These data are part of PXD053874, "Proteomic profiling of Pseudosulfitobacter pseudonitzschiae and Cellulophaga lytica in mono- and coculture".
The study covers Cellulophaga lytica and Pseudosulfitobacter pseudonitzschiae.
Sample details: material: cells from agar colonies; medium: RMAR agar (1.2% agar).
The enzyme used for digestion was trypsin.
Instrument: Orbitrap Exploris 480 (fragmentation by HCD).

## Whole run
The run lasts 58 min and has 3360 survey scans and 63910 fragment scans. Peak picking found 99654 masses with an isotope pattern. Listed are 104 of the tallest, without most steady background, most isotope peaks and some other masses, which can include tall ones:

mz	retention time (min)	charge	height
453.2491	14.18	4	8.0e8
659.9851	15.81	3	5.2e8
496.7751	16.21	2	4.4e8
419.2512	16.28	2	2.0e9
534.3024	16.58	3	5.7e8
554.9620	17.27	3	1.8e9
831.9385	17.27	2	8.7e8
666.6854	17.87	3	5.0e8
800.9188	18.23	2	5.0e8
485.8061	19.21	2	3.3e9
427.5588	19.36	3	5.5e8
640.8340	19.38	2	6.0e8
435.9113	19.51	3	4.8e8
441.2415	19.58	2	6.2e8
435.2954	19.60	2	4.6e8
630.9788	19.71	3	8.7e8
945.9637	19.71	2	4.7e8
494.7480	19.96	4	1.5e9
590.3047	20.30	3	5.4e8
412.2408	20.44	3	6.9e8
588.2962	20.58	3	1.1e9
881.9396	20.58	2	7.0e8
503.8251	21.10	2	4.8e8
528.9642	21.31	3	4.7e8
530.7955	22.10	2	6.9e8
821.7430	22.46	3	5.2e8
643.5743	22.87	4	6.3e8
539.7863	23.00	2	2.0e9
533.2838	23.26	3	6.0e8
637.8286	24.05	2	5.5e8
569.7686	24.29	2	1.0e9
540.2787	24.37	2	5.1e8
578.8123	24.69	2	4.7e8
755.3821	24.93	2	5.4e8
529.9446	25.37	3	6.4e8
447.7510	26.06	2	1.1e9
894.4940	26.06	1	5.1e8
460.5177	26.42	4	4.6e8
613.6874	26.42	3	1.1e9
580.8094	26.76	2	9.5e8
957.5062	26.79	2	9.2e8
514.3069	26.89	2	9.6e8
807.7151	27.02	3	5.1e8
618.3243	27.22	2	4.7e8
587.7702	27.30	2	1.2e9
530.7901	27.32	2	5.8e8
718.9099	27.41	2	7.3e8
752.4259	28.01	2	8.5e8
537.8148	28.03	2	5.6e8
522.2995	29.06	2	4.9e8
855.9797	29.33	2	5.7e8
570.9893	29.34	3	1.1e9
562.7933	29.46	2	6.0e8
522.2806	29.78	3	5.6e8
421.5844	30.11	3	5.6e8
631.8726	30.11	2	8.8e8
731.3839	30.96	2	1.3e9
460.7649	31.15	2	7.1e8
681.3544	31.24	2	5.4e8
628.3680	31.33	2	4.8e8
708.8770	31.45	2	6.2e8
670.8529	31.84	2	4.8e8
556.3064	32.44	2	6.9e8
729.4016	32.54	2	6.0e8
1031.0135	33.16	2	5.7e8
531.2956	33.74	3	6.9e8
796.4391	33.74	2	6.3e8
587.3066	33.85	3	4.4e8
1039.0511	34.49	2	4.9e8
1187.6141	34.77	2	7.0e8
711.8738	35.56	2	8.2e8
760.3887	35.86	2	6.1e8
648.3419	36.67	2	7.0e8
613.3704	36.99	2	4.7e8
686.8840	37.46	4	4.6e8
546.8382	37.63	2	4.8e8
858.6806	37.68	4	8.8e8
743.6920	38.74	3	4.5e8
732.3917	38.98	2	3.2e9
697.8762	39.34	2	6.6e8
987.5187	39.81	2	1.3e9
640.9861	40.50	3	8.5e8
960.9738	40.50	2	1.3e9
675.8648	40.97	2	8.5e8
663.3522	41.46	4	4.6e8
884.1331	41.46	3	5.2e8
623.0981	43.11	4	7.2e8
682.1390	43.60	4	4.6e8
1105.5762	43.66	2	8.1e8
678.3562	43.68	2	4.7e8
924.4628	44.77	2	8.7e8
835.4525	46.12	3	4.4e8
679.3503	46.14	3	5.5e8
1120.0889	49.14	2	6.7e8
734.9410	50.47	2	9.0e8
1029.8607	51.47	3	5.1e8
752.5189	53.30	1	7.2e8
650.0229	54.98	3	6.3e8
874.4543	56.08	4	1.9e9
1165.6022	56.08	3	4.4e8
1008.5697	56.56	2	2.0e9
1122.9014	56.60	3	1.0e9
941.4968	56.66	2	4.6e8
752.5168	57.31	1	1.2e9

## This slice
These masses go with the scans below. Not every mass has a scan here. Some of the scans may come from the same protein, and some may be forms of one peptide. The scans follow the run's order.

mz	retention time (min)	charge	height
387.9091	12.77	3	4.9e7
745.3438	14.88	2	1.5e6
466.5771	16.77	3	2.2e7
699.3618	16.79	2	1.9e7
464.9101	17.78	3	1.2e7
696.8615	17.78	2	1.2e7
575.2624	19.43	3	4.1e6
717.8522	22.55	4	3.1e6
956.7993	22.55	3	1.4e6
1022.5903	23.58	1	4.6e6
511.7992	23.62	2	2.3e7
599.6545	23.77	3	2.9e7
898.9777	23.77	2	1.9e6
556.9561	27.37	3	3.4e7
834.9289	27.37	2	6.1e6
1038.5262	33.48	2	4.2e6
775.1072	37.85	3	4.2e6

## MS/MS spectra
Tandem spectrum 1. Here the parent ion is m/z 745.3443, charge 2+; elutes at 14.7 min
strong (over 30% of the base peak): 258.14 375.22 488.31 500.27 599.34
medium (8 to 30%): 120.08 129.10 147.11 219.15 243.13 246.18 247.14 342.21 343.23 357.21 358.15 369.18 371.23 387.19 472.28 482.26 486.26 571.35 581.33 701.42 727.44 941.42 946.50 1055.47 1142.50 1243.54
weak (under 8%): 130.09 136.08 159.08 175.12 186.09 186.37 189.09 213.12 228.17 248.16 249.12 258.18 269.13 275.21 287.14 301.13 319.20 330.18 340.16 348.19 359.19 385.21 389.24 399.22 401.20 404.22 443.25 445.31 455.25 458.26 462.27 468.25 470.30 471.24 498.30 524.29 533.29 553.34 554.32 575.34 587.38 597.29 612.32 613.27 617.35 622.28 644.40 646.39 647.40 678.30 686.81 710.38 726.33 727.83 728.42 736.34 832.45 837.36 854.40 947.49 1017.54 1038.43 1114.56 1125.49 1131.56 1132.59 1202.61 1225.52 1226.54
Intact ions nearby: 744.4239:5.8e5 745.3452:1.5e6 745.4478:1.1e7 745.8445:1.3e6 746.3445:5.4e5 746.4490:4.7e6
Fragment annotation: 482.26 y4; 1243.54 y11; 219.15 a2; 1142.50 y10; 247.14 b2; 1055.47 y9; 129.10 y1-H2O; 120.08 imm. F; 941.42 y8; 147.11 y1; 736.34 p-H2O++; 726.33 y6; 854.40 y7; 319.20 y3; 248.16 y2; 348.19 b3; 686.81 y12-H2O++; 597.29 y5; 1226.54 y11-NH3; 136.08 imm. Y; 613.27 y11-H2O++; 130.09 y1-NH3; 622.28 y11++; 1038.43 y9-NH3; 1225.52 b11-NH3; 330.18 b3-H2O; 837.36 y7-NH3
Peptide call: VFTSNSQEDYATK [99%]

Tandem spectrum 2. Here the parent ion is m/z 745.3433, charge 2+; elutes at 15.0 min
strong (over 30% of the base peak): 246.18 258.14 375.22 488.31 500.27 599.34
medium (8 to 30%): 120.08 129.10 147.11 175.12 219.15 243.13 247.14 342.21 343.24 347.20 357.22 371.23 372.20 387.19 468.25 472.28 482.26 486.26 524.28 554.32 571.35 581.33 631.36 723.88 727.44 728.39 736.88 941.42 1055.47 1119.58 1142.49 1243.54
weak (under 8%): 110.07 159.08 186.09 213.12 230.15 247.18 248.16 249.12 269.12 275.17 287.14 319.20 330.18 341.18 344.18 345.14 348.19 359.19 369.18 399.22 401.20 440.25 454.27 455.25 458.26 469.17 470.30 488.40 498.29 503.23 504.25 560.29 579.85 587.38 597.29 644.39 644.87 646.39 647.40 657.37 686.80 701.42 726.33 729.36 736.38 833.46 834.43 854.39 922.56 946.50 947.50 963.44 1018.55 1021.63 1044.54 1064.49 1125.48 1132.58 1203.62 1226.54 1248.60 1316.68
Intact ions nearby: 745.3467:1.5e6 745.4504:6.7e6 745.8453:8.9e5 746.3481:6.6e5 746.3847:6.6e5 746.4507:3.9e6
The same precursor as scan 1 and at about the same time. Shared peaks include scan 1's y4, y5, y6, y7, y8, y9, y10 and y11.
Fragment annotation: 482.26 y4; 219.15 a2; 1243.54 y11; 247.14 b2; 120.08 imm. F; 129.10 y1-H2O; 1142.49 y10; 941.42 y8; 147.11 y1; 1055.47 y9; 248.16 y2; 726.33 y6; 597.29 y5; 854.39 y7; 330.18 b3-H2O; 319.20 y3; 348.19 b3; 1226.54 y11-NH3; 1125.48 y10-NH3; 230.15 y2-H2O; 686.80 y12-H2O++
Peptide call: VFTSNSQEDYATK [99%]

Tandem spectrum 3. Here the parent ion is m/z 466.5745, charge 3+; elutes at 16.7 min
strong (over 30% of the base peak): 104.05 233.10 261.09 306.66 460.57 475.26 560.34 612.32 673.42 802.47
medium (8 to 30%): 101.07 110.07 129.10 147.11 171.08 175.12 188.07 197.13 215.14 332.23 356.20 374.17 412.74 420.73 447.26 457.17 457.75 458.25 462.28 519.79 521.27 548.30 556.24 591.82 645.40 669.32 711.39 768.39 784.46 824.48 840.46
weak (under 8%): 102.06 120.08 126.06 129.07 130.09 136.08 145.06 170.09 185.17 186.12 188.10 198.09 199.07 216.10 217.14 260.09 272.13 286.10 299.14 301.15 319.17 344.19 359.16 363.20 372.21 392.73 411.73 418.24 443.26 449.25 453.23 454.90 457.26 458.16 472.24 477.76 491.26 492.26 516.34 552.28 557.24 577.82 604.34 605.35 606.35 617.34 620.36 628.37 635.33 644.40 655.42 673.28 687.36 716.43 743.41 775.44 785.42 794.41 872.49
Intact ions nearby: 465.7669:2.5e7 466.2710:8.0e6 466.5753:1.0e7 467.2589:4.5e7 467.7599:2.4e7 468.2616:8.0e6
Fragment annotation: 612.32 y6; 475.26 y5; 306.66 y6++; 460.57 p-H2O+++; 110.07 imm. H; 548.30 y11++; 711.39 y7; 462.28 y9++; 412.74 y8++; 591.82 y12++; 669.32 b7-H2O; 519.79 y10++; 356.20 y7++; 556.24 b6-H2O; 824.48 y8; 768.39 b8-H2O; 457.17 b5-H2O; 101.07 a1; 175.12 y1; 260.09 SGD internal; 216.10 b2; 458.16 b5-NH3; 188.10 a2; 198.09 b2-H2O; 319.17 y3; 418.24 y4; 453.23 b9-H2O++; 272.13 GDV internal; 199.07 b2-NH3; 635.33 y13++; 301.15 GVSG internal; 286.10 b3-NH3
Peptide call: QSSGDVLVHGVSGR [90%]
Likely co-fragmented peptide: MELLDGKK, charge 2, m/z 467.26; its peaks: 147.11 y1; 261.09 b2; 332.23 y3; 374.17 b3; 447.26 y4; 560.34 y5; 673.42 y6; 802.47 y7

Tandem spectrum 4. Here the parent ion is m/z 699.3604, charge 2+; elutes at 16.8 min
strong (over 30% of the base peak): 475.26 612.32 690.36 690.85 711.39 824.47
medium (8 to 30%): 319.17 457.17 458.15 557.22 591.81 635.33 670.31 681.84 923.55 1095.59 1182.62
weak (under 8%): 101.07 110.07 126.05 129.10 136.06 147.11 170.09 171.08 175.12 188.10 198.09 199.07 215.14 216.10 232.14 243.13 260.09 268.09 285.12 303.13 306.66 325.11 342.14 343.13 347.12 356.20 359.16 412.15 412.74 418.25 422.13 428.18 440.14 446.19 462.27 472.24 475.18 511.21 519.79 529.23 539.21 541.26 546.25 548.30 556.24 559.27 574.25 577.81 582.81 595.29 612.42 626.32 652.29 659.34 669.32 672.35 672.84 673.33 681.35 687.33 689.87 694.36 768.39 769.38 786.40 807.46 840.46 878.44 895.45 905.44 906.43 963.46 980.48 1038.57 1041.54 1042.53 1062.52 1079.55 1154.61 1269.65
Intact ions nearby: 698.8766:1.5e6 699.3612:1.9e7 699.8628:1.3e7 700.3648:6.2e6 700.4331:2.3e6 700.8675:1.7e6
The same neutral mass as scan 3, in a different charge state and at about the same time. Recurring here: scan 3's y7++, y8, y8++, y9++, y10++, y11++, y12++ and y13++.
Fragment annotation: 690.85 p-NH3++; 690.36 p-H2O++; 612.32 y6; 711.39 y7; 475.26 y5; 824.47 y8; 458.15 b5-NH3; 1182.62 y12; 557.22 b6-NH3; 923.55 y9; 1095.59 y11; 670.31 b7-NH3; 319.17 y3; 457.17 b5-H2O; 591.81 y12++; 635.33 y13++; 216.10 b2; 462.27 y9++; 1269.65 y13; 1038.57 y10; 188.10 a2; 198.09 b2-H2O; 412.74 y8++; 556.24 b6-H2O; 906.43 b9-NH3; 260.09 SGD internal; 475.18 b5; 101.07 a1; 669.32 b7-H2O; 687.33 b7; 768.39 b8-H2O; 574.25 b6; 769.38 b8-NH3; 548.30 y11++; 418.25 y4; 175.12 y1; 1062.52 b11-NH3; 356.20 y7++; 963.46 b10-NH3; 285.12 b3-H2O; 110.07 imm. H; 232.14 y2; 786.40 b8; 1079.55 b11; 546.25 a6; 343.13 b4-NH3; 595.29 y6-NH3; 359.16 SGDV internal; 582.81 y12-H2O++; 199.07 b2-NH3; 347.12 SSGD internal; 342.14 b4-H2O; 694.36 y7-NH3; 905.44 b9-H2O; 303.13 b3; 980.48 b10; 519.79 y10++; 659.34 a7
Peptide call: QSSGDVLVHGVSGR [99%]

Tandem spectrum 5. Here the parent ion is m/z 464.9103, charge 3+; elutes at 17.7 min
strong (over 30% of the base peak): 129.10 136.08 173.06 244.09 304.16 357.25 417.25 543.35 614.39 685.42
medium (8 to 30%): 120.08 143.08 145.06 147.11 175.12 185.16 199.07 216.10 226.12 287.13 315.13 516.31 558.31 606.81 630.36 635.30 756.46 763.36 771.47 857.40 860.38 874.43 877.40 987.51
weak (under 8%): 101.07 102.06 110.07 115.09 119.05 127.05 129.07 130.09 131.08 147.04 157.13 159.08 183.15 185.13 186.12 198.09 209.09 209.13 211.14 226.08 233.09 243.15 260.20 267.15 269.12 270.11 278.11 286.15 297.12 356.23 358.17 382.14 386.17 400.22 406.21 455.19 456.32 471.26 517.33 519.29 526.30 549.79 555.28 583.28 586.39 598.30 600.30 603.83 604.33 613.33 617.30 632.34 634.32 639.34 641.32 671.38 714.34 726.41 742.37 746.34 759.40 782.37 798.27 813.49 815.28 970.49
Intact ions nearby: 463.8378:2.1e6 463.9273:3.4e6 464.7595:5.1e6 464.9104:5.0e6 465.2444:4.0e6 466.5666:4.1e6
Fragment annotation: 417.25 y3; 136.08 imm. Y; 304.16 y2; 516.31 y4; 175.12 y1; 874.43 y7; 287.13 y2-NH3; 987.51 y8; 877.40 b7; 630.36 y5; 763.36 b6; 606.81 y10-NH3++; 558.31 y9++; 857.40 y7-NH3; 860.38 b7-NH3; 278.11 b2; 970.49 y8-NH3; 634.32 b5; 759.40 y6; 102.06 imm. E; 742.37 y6-NH3; 519.29 b4; 356.23 NKI internal; 617.30 b5-NH3; 549.79 y9-NH3++; 471.26 NKID internal; 613.33 y5-NH3; 406.21 b3; 209.13 y3++; 400.22 y3-NH3; 746.34 b6-NH3; 286.15 y2-H2O
Peptide call: YNKIDENVIER [99%]

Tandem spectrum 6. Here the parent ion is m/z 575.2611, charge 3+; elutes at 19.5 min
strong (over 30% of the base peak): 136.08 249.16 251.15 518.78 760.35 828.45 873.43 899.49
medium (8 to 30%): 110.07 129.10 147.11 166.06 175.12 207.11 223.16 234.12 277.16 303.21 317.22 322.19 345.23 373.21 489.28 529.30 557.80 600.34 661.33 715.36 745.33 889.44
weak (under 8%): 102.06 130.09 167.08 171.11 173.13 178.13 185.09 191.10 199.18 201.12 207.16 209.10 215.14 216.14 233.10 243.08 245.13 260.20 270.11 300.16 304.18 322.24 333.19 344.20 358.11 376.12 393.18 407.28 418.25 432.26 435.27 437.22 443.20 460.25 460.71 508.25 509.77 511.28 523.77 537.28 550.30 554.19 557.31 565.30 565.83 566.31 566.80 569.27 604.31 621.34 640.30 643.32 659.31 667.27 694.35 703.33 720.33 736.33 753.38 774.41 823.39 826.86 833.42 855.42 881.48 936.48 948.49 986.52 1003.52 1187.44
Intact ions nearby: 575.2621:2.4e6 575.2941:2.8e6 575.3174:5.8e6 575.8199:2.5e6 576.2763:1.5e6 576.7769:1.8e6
Fragment annotation: 136.08 imm. Y; 745.33 y12++; 207.11 a2; 110.07 imm. H; 303.21 y2; 175.12 y1; 823.39 y6; 936.48 y7; 826.86 y13++; 537.28 y8++; 659.31 y10++; 565.30 y4; 102.06 imm. E; 418.25 y3; 694.35 y5; 736.33 y12-H2O++
Peptide call: AYGDDEHLEEFDKR [90%]
Likely co-fragmented peptide: EMDLGDGSAVR, charge 2, m/z 575.27; its peaks: 345.23 y3; 376.12 b3; 432.26 y4; 489.28 y5; 604.31 y6; 661.33 y7; 774.41 y8; 889.44 y9

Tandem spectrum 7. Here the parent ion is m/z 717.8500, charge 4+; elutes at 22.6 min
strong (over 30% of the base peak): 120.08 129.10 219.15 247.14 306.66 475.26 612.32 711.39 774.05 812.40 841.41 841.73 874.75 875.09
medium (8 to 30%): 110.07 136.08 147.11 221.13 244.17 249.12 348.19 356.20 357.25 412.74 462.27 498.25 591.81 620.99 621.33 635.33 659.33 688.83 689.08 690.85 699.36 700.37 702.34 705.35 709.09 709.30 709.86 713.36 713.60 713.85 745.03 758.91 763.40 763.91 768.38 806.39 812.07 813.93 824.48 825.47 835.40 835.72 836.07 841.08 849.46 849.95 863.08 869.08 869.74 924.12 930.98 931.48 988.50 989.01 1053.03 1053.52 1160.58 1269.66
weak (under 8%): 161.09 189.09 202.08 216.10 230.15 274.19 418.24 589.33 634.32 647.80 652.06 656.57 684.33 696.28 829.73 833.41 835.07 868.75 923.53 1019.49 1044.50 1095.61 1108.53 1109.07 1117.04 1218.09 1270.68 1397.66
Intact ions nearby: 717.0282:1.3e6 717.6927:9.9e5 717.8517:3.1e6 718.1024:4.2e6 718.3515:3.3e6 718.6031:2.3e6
Against scan 4, this peptide measures about 1470.66 Da heavier. Shared peaks include that scan's y8, y8++, y9, y9++, y11, y12++, y13 and y13++.
Fragment annotation: 219.15 a2; 875.09 y25+++ isotope; 612.32 y6; 120.08 imm. F; 247.14 b2; 475.26 y5; 874.75 y25+++; 841.41 y24+++ isotope; 306.66 y6++; 812.40 y23+++ isotope; 774.05 y22+++; 711.39 y7; 713.60 p-NH3++++; 841.08 y24+++; 812.07 y23+++; 713.85 p-NH3++++ isotope; 635.33 y13++; 989.01 y19++ isotope; 813.93 y16++; 1053.03 y20++; 462.27 y9++; 745.03 y21+++; 824.48 y8; 849.46 y17++; 110.07 imm. H; 348.19 b3; 713.36 p-H2O++++; 931.48 y18++ isotope; 1160.58 y22++; 702.34 y20+++; 988.50 y19++; 699.36 y14++; 690.85 y14-NH3++; 621.33 y18+++ isotope; 356.20 y7++; 763.91 y15++ isotope; 249.12 FT internal; 221.13 FT-CO internal; 136.08 imm. Y; 591.81 y12++; 930.98 y18++; 412.74 y8++; 1269.66 y13; 763.40 y15++; 659.33 y19+++; 620.99 y18+++; 1095.61 y11; 923.53 y9; 202.08 SN internal; 216.10 SQ internal; 1117.04 y21++; 189.09 TS internal; 161.09 TS-CO internal; 230.15 TK internal; 418.24 y4; 1108.53 y21-NH3++; 1044.50 y20-NH3++
Peptide call: VFTSNSQEDYATKQSSGDVLVHGVSGR [99%]

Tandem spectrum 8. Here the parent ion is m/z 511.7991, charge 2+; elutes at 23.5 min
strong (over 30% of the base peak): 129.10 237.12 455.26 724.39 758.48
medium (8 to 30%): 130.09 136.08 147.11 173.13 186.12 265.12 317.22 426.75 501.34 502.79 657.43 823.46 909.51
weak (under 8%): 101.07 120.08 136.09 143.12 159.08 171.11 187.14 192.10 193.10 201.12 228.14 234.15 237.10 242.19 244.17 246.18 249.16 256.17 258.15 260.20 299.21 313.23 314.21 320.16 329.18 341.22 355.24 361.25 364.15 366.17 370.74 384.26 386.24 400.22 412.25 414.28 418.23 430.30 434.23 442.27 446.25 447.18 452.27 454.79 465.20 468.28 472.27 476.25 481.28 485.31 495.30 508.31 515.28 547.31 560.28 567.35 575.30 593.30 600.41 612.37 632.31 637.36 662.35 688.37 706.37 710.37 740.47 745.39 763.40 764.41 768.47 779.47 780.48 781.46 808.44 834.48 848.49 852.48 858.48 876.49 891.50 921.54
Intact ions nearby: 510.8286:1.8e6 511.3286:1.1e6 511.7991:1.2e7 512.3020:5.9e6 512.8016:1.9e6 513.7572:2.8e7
Fragment annotation: 237.12 a2; 758.48 y8; 129.10 y1-H2O; 657.43 y7; 147.11 y1; 265.12 b2; 136.08 imm. Y; 501.34 y5; 502.79 p-H2O++; 130.09 y1-NH3; 317.22 y3; 452.27 y9-H2O++; 706.37 b7; 600.41 y6; 246.18 y2; 430.30 y4; 171.11 VA internal; 329.18 TGVA internal; 921.54 y9; 143.12 VA-CO internal; 366.17 b3; 876.49 b9; 299.21 y3-H2O; 370.74 y8-H2O++; 688.37 b7-H2O; 228.14 GVA internal; 740.47 y8-H2O; 258.15 TGV internal; 355.24 VALA internal; 858.48 b9-H2O; 256.17 ALA internal; 341.22 GVAL internal; 848.49 a9; 159.08 TG internal; 593.30 b6
Peptide call: TYTGVALAVK [99%]

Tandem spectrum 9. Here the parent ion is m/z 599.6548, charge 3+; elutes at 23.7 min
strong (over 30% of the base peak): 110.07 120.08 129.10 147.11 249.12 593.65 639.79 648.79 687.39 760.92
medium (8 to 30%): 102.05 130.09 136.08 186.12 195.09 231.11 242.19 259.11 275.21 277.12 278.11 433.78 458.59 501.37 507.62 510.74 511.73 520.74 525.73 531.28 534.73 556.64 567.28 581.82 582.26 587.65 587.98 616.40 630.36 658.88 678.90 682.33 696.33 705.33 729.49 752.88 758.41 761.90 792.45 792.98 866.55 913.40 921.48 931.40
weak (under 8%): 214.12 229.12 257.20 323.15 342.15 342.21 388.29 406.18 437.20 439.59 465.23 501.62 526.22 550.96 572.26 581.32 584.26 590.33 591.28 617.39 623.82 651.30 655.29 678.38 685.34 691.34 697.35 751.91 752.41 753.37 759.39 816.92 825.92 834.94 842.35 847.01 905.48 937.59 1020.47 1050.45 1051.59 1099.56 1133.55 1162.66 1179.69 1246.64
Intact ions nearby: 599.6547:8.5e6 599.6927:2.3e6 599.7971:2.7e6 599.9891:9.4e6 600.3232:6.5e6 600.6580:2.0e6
Fragment annotation: 129.10 y1-H2O; 593.65 p-H2O+++; 249.12 a2; 639.79 b11-H2O++; 760.92 y13++; 120.08 imm. F; 147.11 y1; 110.07 imm. H; 687.39 y12++; 648.79 b11++; 130.09 y1-NH3; 696.33 b12-H2O++; 729.49 y6; 277.12 b2; 658.88 y11++; 275.21 y2; 507.62 y13+++; 616.40 y5; 525.73 b9-H2O++; 913.40 b8-H2O; 556.64 y14+++; 705.33 b12++; 866.55 y7; 931.40 b8; 501.37 y4; 458.59 y12+++; 433.78 y7++; 752.88 b13-H2O++; 102.05 a1; 259.11 b2-H2O; 242.19 LK internal; 534.73 b9++; 195.09 GH internal; 842.35 b7-H2O; 825.92 b14++; 752.41 y13-NH3++; 526.22 b9-NH3++; 1179.69 y10; 591.28 b10++; 257.20 y2-H2O; 388.29 y3; 406.18 b3-H2O; 816.92 b14-H2O++; 753.37 b13-NH3++; 323.15 GHQ internal; 1050.45 b9-H2O; 342.15 FGH internal; 751.91 y13-H2O++; 678.38 y12-H2O++; 1162.66 y10-NH3; 229.12 ID internal; 937.59 y8
Peptide call: EFFGHQNAHIDLLKK [99%]

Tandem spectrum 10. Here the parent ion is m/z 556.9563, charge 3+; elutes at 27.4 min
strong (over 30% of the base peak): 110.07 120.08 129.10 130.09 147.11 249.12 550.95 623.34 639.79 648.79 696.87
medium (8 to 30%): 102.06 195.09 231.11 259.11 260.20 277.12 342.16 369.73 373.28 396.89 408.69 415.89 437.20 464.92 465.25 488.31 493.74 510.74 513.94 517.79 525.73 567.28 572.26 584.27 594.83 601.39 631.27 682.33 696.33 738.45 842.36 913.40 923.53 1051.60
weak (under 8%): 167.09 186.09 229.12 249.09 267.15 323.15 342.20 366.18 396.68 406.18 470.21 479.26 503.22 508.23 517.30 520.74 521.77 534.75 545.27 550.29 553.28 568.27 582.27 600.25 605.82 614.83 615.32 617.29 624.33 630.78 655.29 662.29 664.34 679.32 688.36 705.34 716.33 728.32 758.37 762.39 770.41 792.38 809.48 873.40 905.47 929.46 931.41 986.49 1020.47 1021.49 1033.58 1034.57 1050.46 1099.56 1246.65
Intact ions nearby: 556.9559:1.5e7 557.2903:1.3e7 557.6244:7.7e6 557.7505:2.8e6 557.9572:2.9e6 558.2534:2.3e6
Compared with scan 9, the neutral mass is about 128.10 Da lighter. Recurring here: that scan's b2, b8, b11++, b12++ and y1. Shifted by that mass: scan 9's y3 to 260.20 (y2 here), y4 to 373.28 (y3 here), y5 to 488.31 (y4 here), y6 to 601.39 (y5 here), y7 to 738.45 (y6 here).
Fragment annotation: 639.79 b11-H2O++; 120.08 imm. F; 249.12 a2; 147.11 y1; 550.95 p-H2O+++; 623.34 y11++; 110.07 imm. H; 130.09 y1-NH3; 696.87 y12++; 129.10 y1-H2O; 648.79 b11++; 594.83 y10++; 464.92 y12+++; 601.39 y5; 696.33 b12-H2O++; 525.73 b9-H2O++; 277.12 b2; 373.28 y3; 488.31 y4; 913.40 b8-H2O; 260.20 y2; 195.09 GH internal; 738.45 y6; 1051.60 y9; 923.53 y8; 102.06 a1; 842.36 b7-H2O; 259.11 b2-H2O; 415.89 y11+++; 369.73 y6++; 513.94 y13+++; 342.16 FGH internal; 323.15 GHQ internal; 688.36 y12-NH3++; 614.83 y11-NH3++; 517.30 y9-H2O++; 366.18 HID internal; 728.32 b6-H2O; 770.41 y13++; 705.34 b12++; 582.27 b10-H2O++; 1034.57 y9-NH3; 167.09 GH-CO internal; 342.20 IDL internal; 406.18 b3-H2O; 931.41 b8; 470.21 FGHQ internal; 809.48 y7; 229.12 ID internal; 1050.46 b9-H2O; 479.26 HIDL internal; 1033.58 y9-H2O
Peptide call: EFFGHQNAHIDLLK [99%]

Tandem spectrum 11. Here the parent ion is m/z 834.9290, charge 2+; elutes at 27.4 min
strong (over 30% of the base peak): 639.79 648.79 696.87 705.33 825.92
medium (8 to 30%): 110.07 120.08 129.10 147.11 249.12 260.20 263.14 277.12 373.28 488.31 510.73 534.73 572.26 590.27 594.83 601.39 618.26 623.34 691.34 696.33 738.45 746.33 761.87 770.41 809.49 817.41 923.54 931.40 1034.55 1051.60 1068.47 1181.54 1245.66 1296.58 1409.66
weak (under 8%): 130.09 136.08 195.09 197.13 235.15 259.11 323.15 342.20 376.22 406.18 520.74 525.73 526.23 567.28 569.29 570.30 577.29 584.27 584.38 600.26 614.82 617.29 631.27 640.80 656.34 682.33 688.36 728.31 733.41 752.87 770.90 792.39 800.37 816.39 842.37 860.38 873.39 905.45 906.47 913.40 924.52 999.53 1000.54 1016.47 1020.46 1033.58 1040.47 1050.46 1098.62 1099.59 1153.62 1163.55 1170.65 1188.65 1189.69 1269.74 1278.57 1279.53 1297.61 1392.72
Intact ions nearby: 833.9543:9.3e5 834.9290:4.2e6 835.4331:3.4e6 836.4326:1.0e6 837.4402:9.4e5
The same neutral mass as scan 10, in a different charge state and at about the same time. Recurring here: that scan's y6, y7, y8, y9, y10++, y11++, y12++ and y13++.
Fragment annotation: 648.79 b11++; 825.92 p-H2O++; 705.33 b12++; 639.79 b11-H2O++; 696.87 y12++; 488.31 y4; 623.34 y11++; 594.83 y10++; 696.33 b12-H2O++; 1051.60 y9; 147.11 y1; 373.28 y3; 260.20 y2; 534.73 b9++; 923.54 y8; 249.12 a2; 129.10 y1-H2O; 931.40 b8; 1245.66 y11; 110.07 imm. H; 1068.47 b9; 277.12 b2; 761.87 b13++; 1296.58 b11; 738.45 y6; 618.26 b5; 770.41 y13++; 590.27 a5; 120.08 imm. F; 746.33 b6; 1034.55 y9-NH3; 601.39 y5; 809.49 y7; 1409.66 b12; 1181.54 b10; 1188.65 y10; 525.73 b9-H2O++; 913.40 b8-H2O; 688.36 y12-NH3++; 1170.65 y10-H2O; 1050.46 b9-H2O; 1392.72 y12; 1033.58 y9-H2O; 860.38 b7; 130.09 y1-NH3; 259.11 b2-H2O; 600.26 b5-H2O; 1278.57 b11-H2O; 584.38 y5-NH3; 1040.47 a9; 1279.53 b11-NH3; 614.82 y11-NH3++; 752.87 b13-H2O++; 1163.55 b10-H2O; 195.09 GH internal; 406.18 b3-H2O; 526.23 b9-NH3++; 342.20 IDL internal; 842.37 b7-H2O; 728.31 b6-H2O
Peptide call: EFFGHQNAHIDLLK [99%]

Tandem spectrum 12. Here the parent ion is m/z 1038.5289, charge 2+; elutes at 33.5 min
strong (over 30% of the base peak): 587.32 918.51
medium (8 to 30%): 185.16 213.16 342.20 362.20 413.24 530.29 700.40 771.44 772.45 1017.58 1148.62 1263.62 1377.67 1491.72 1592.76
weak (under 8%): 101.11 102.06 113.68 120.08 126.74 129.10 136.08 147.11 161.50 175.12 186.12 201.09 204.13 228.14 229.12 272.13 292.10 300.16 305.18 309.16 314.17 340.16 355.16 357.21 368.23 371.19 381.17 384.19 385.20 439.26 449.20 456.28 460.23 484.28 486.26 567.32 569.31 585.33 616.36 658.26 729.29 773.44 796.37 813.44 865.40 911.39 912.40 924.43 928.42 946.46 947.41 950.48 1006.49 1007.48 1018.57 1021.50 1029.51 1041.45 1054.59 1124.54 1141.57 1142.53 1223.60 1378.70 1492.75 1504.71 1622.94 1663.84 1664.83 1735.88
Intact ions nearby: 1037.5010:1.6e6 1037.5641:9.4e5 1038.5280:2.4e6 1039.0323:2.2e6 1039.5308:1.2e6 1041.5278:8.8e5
Fragment annotation: 587.32 y7; 918.51 y10; 771.44 y9; 700.40 y8; 530.29 y6; 185.16 a2; 213.16 b2; 1017.58 y11; 342.20 b3; 413.24 b4; 1592.76 y16; 1491.72 y15; 362.20 y4; 1263.62 y13; 1377.67 y14; 1148.62 y12; 569.31 y7-H2O; 129.10 y1-H2O; 484.28 b5; 272.13 EAA internal; 1029.51 p-H2O++; 1664.83 y17 isotope; 456.28 a5; 300.16 VEA internal; 567.32 b6-H2O; 1663.84 y17; 384.19 PAGTG internal; 928.42 b9; 371.19 VEAA internal; 204.13 y2; 147.11 y1; 796.37 b8-NH3; 585.33 b6; 229.12 VE internal; 305.18 y3; 201.09 EA internal; 1041.45 b10-H2O; 186.12 y2-H2O; 120.08 imm. F; 101.11 imm. K
Peptide call: LVEAATNNDMVFAIGPAGTGK [99%]

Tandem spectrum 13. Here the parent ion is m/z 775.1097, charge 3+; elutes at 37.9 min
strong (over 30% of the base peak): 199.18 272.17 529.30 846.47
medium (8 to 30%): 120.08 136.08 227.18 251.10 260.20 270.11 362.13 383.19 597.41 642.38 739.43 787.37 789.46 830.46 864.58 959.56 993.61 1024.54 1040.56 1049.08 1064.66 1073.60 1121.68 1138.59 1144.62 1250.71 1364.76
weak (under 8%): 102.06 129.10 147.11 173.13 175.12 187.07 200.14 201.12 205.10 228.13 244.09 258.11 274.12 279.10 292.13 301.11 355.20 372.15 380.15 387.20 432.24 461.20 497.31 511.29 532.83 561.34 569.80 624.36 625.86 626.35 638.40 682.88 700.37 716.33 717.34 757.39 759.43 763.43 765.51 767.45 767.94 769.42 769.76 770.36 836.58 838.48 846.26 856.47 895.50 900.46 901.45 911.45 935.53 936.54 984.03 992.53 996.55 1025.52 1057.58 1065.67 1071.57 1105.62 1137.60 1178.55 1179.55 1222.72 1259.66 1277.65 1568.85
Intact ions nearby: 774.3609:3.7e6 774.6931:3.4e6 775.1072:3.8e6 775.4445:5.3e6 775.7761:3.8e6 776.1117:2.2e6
Fragment annotation: 529.30 y5; 846.47 y8; 199.18 a2; 227.18 b2; 642.38 y6; 1049.08 y20++; 993.61 b9; 1250.71 b12; 789.46 y7; 260.20 y2; 864.58 b8; 739.43 b14++; 1064.66 b10; 959.56 y9; 597.41 b5; 1040.56 y20-NH3++; 1364.76 b13; 1121.68 b11; 120.08 imm. F; 270.11 PGD internal; 383.19 LPGD internal; 1073.60 y10; 682.88 b13++; 511.29 y5-H2O; 200.14 NL-CO internal; 147.11 y1; 301.11 GEN internal; 228.13 NL internal; 625.86 b12++; 129.10 y1-H2O; 561.34 b11++; 102.06 imm. E; 992.53 y19++; 187.07 GE internal; 497.31 b9++; 1105.62 y21++; 769.42 p-NH3+++; 759.43 b15-NH3++; 767.94 b15++; 432.24 y4; 1259.66 y12; 532.83 b10++; 624.36 y6-H2O; 372.15 AGEN internal; 258.11 EAG internal; 244.09 EN internal; 984.03 y19-NH3++; 205.10 GF internal; 765.51 b7; 836.58 a8; 1222.72 a12
Peptide call: IILTRPAVEAGENLGFLPGDLK [99%]

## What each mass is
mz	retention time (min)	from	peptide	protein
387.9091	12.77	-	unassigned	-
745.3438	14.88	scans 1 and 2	VFTSNSQEDYATK	PhoH-like protein (F0REJ9)
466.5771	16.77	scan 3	QSSGDVLVHGVSGR	PhoH-like protein (F0REJ9)
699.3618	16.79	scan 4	QSSGDVLVHGVSGR	PhoH-like protein (F0REJ9)
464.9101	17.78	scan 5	YNKIDENVIER	PhoH-like protein (F0REJ9)
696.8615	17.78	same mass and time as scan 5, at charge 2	YNKIDENVIER	PhoH-like protein (F0REJ9)
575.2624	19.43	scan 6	AYGDDEHLEEFDKR	PhoH-like protein (F0REJ9)
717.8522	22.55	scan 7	VFTSNSQEDYATKQSSGDVLVHGVSGR	PhoH-like protein (F0REJ9)
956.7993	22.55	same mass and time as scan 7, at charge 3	VFTSNSQEDYATKQSSGDVLVHGVSGR	PhoH-like protein (F0REJ9)
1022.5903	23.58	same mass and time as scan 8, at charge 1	TYTGVALAVK	PhoH-like protein (F0REJ9)
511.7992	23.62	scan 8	TYTGVALAVK	PhoH-like protein (F0REJ9)
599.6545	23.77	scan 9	EFFGHQNAHIDLLKK	PhoH-like protein (F0REJ9)
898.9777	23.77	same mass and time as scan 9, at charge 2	EFFGHQNAHIDLLKK	PhoH-like protein (F0REJ9)
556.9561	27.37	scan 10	EFFGHQNAHIDLLK	PhoH-like protein (F0REJ9)
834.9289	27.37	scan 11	EFFGHQNAHIDLLK	PhoH-like protein (F0REJ9)
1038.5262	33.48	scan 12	LVEAATNNDMVFAIGPAGTGK	PhoH-like protein (F0REJ9)
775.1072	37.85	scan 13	IILTRPAVEAGENLGFLPGDLK	PhoH-like protein (F0REJ9)

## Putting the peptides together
- Scans 1, 2, 3, 4, 5, 6, 7, 8, 9, 10, 11, 12 and 13: 10 peptides of PhoH-like protein (Celly_3197, F0REJ9). These scans cover residues 15-29, 45-58, 69-106, 118-148 and 158-179 of its 317 residues.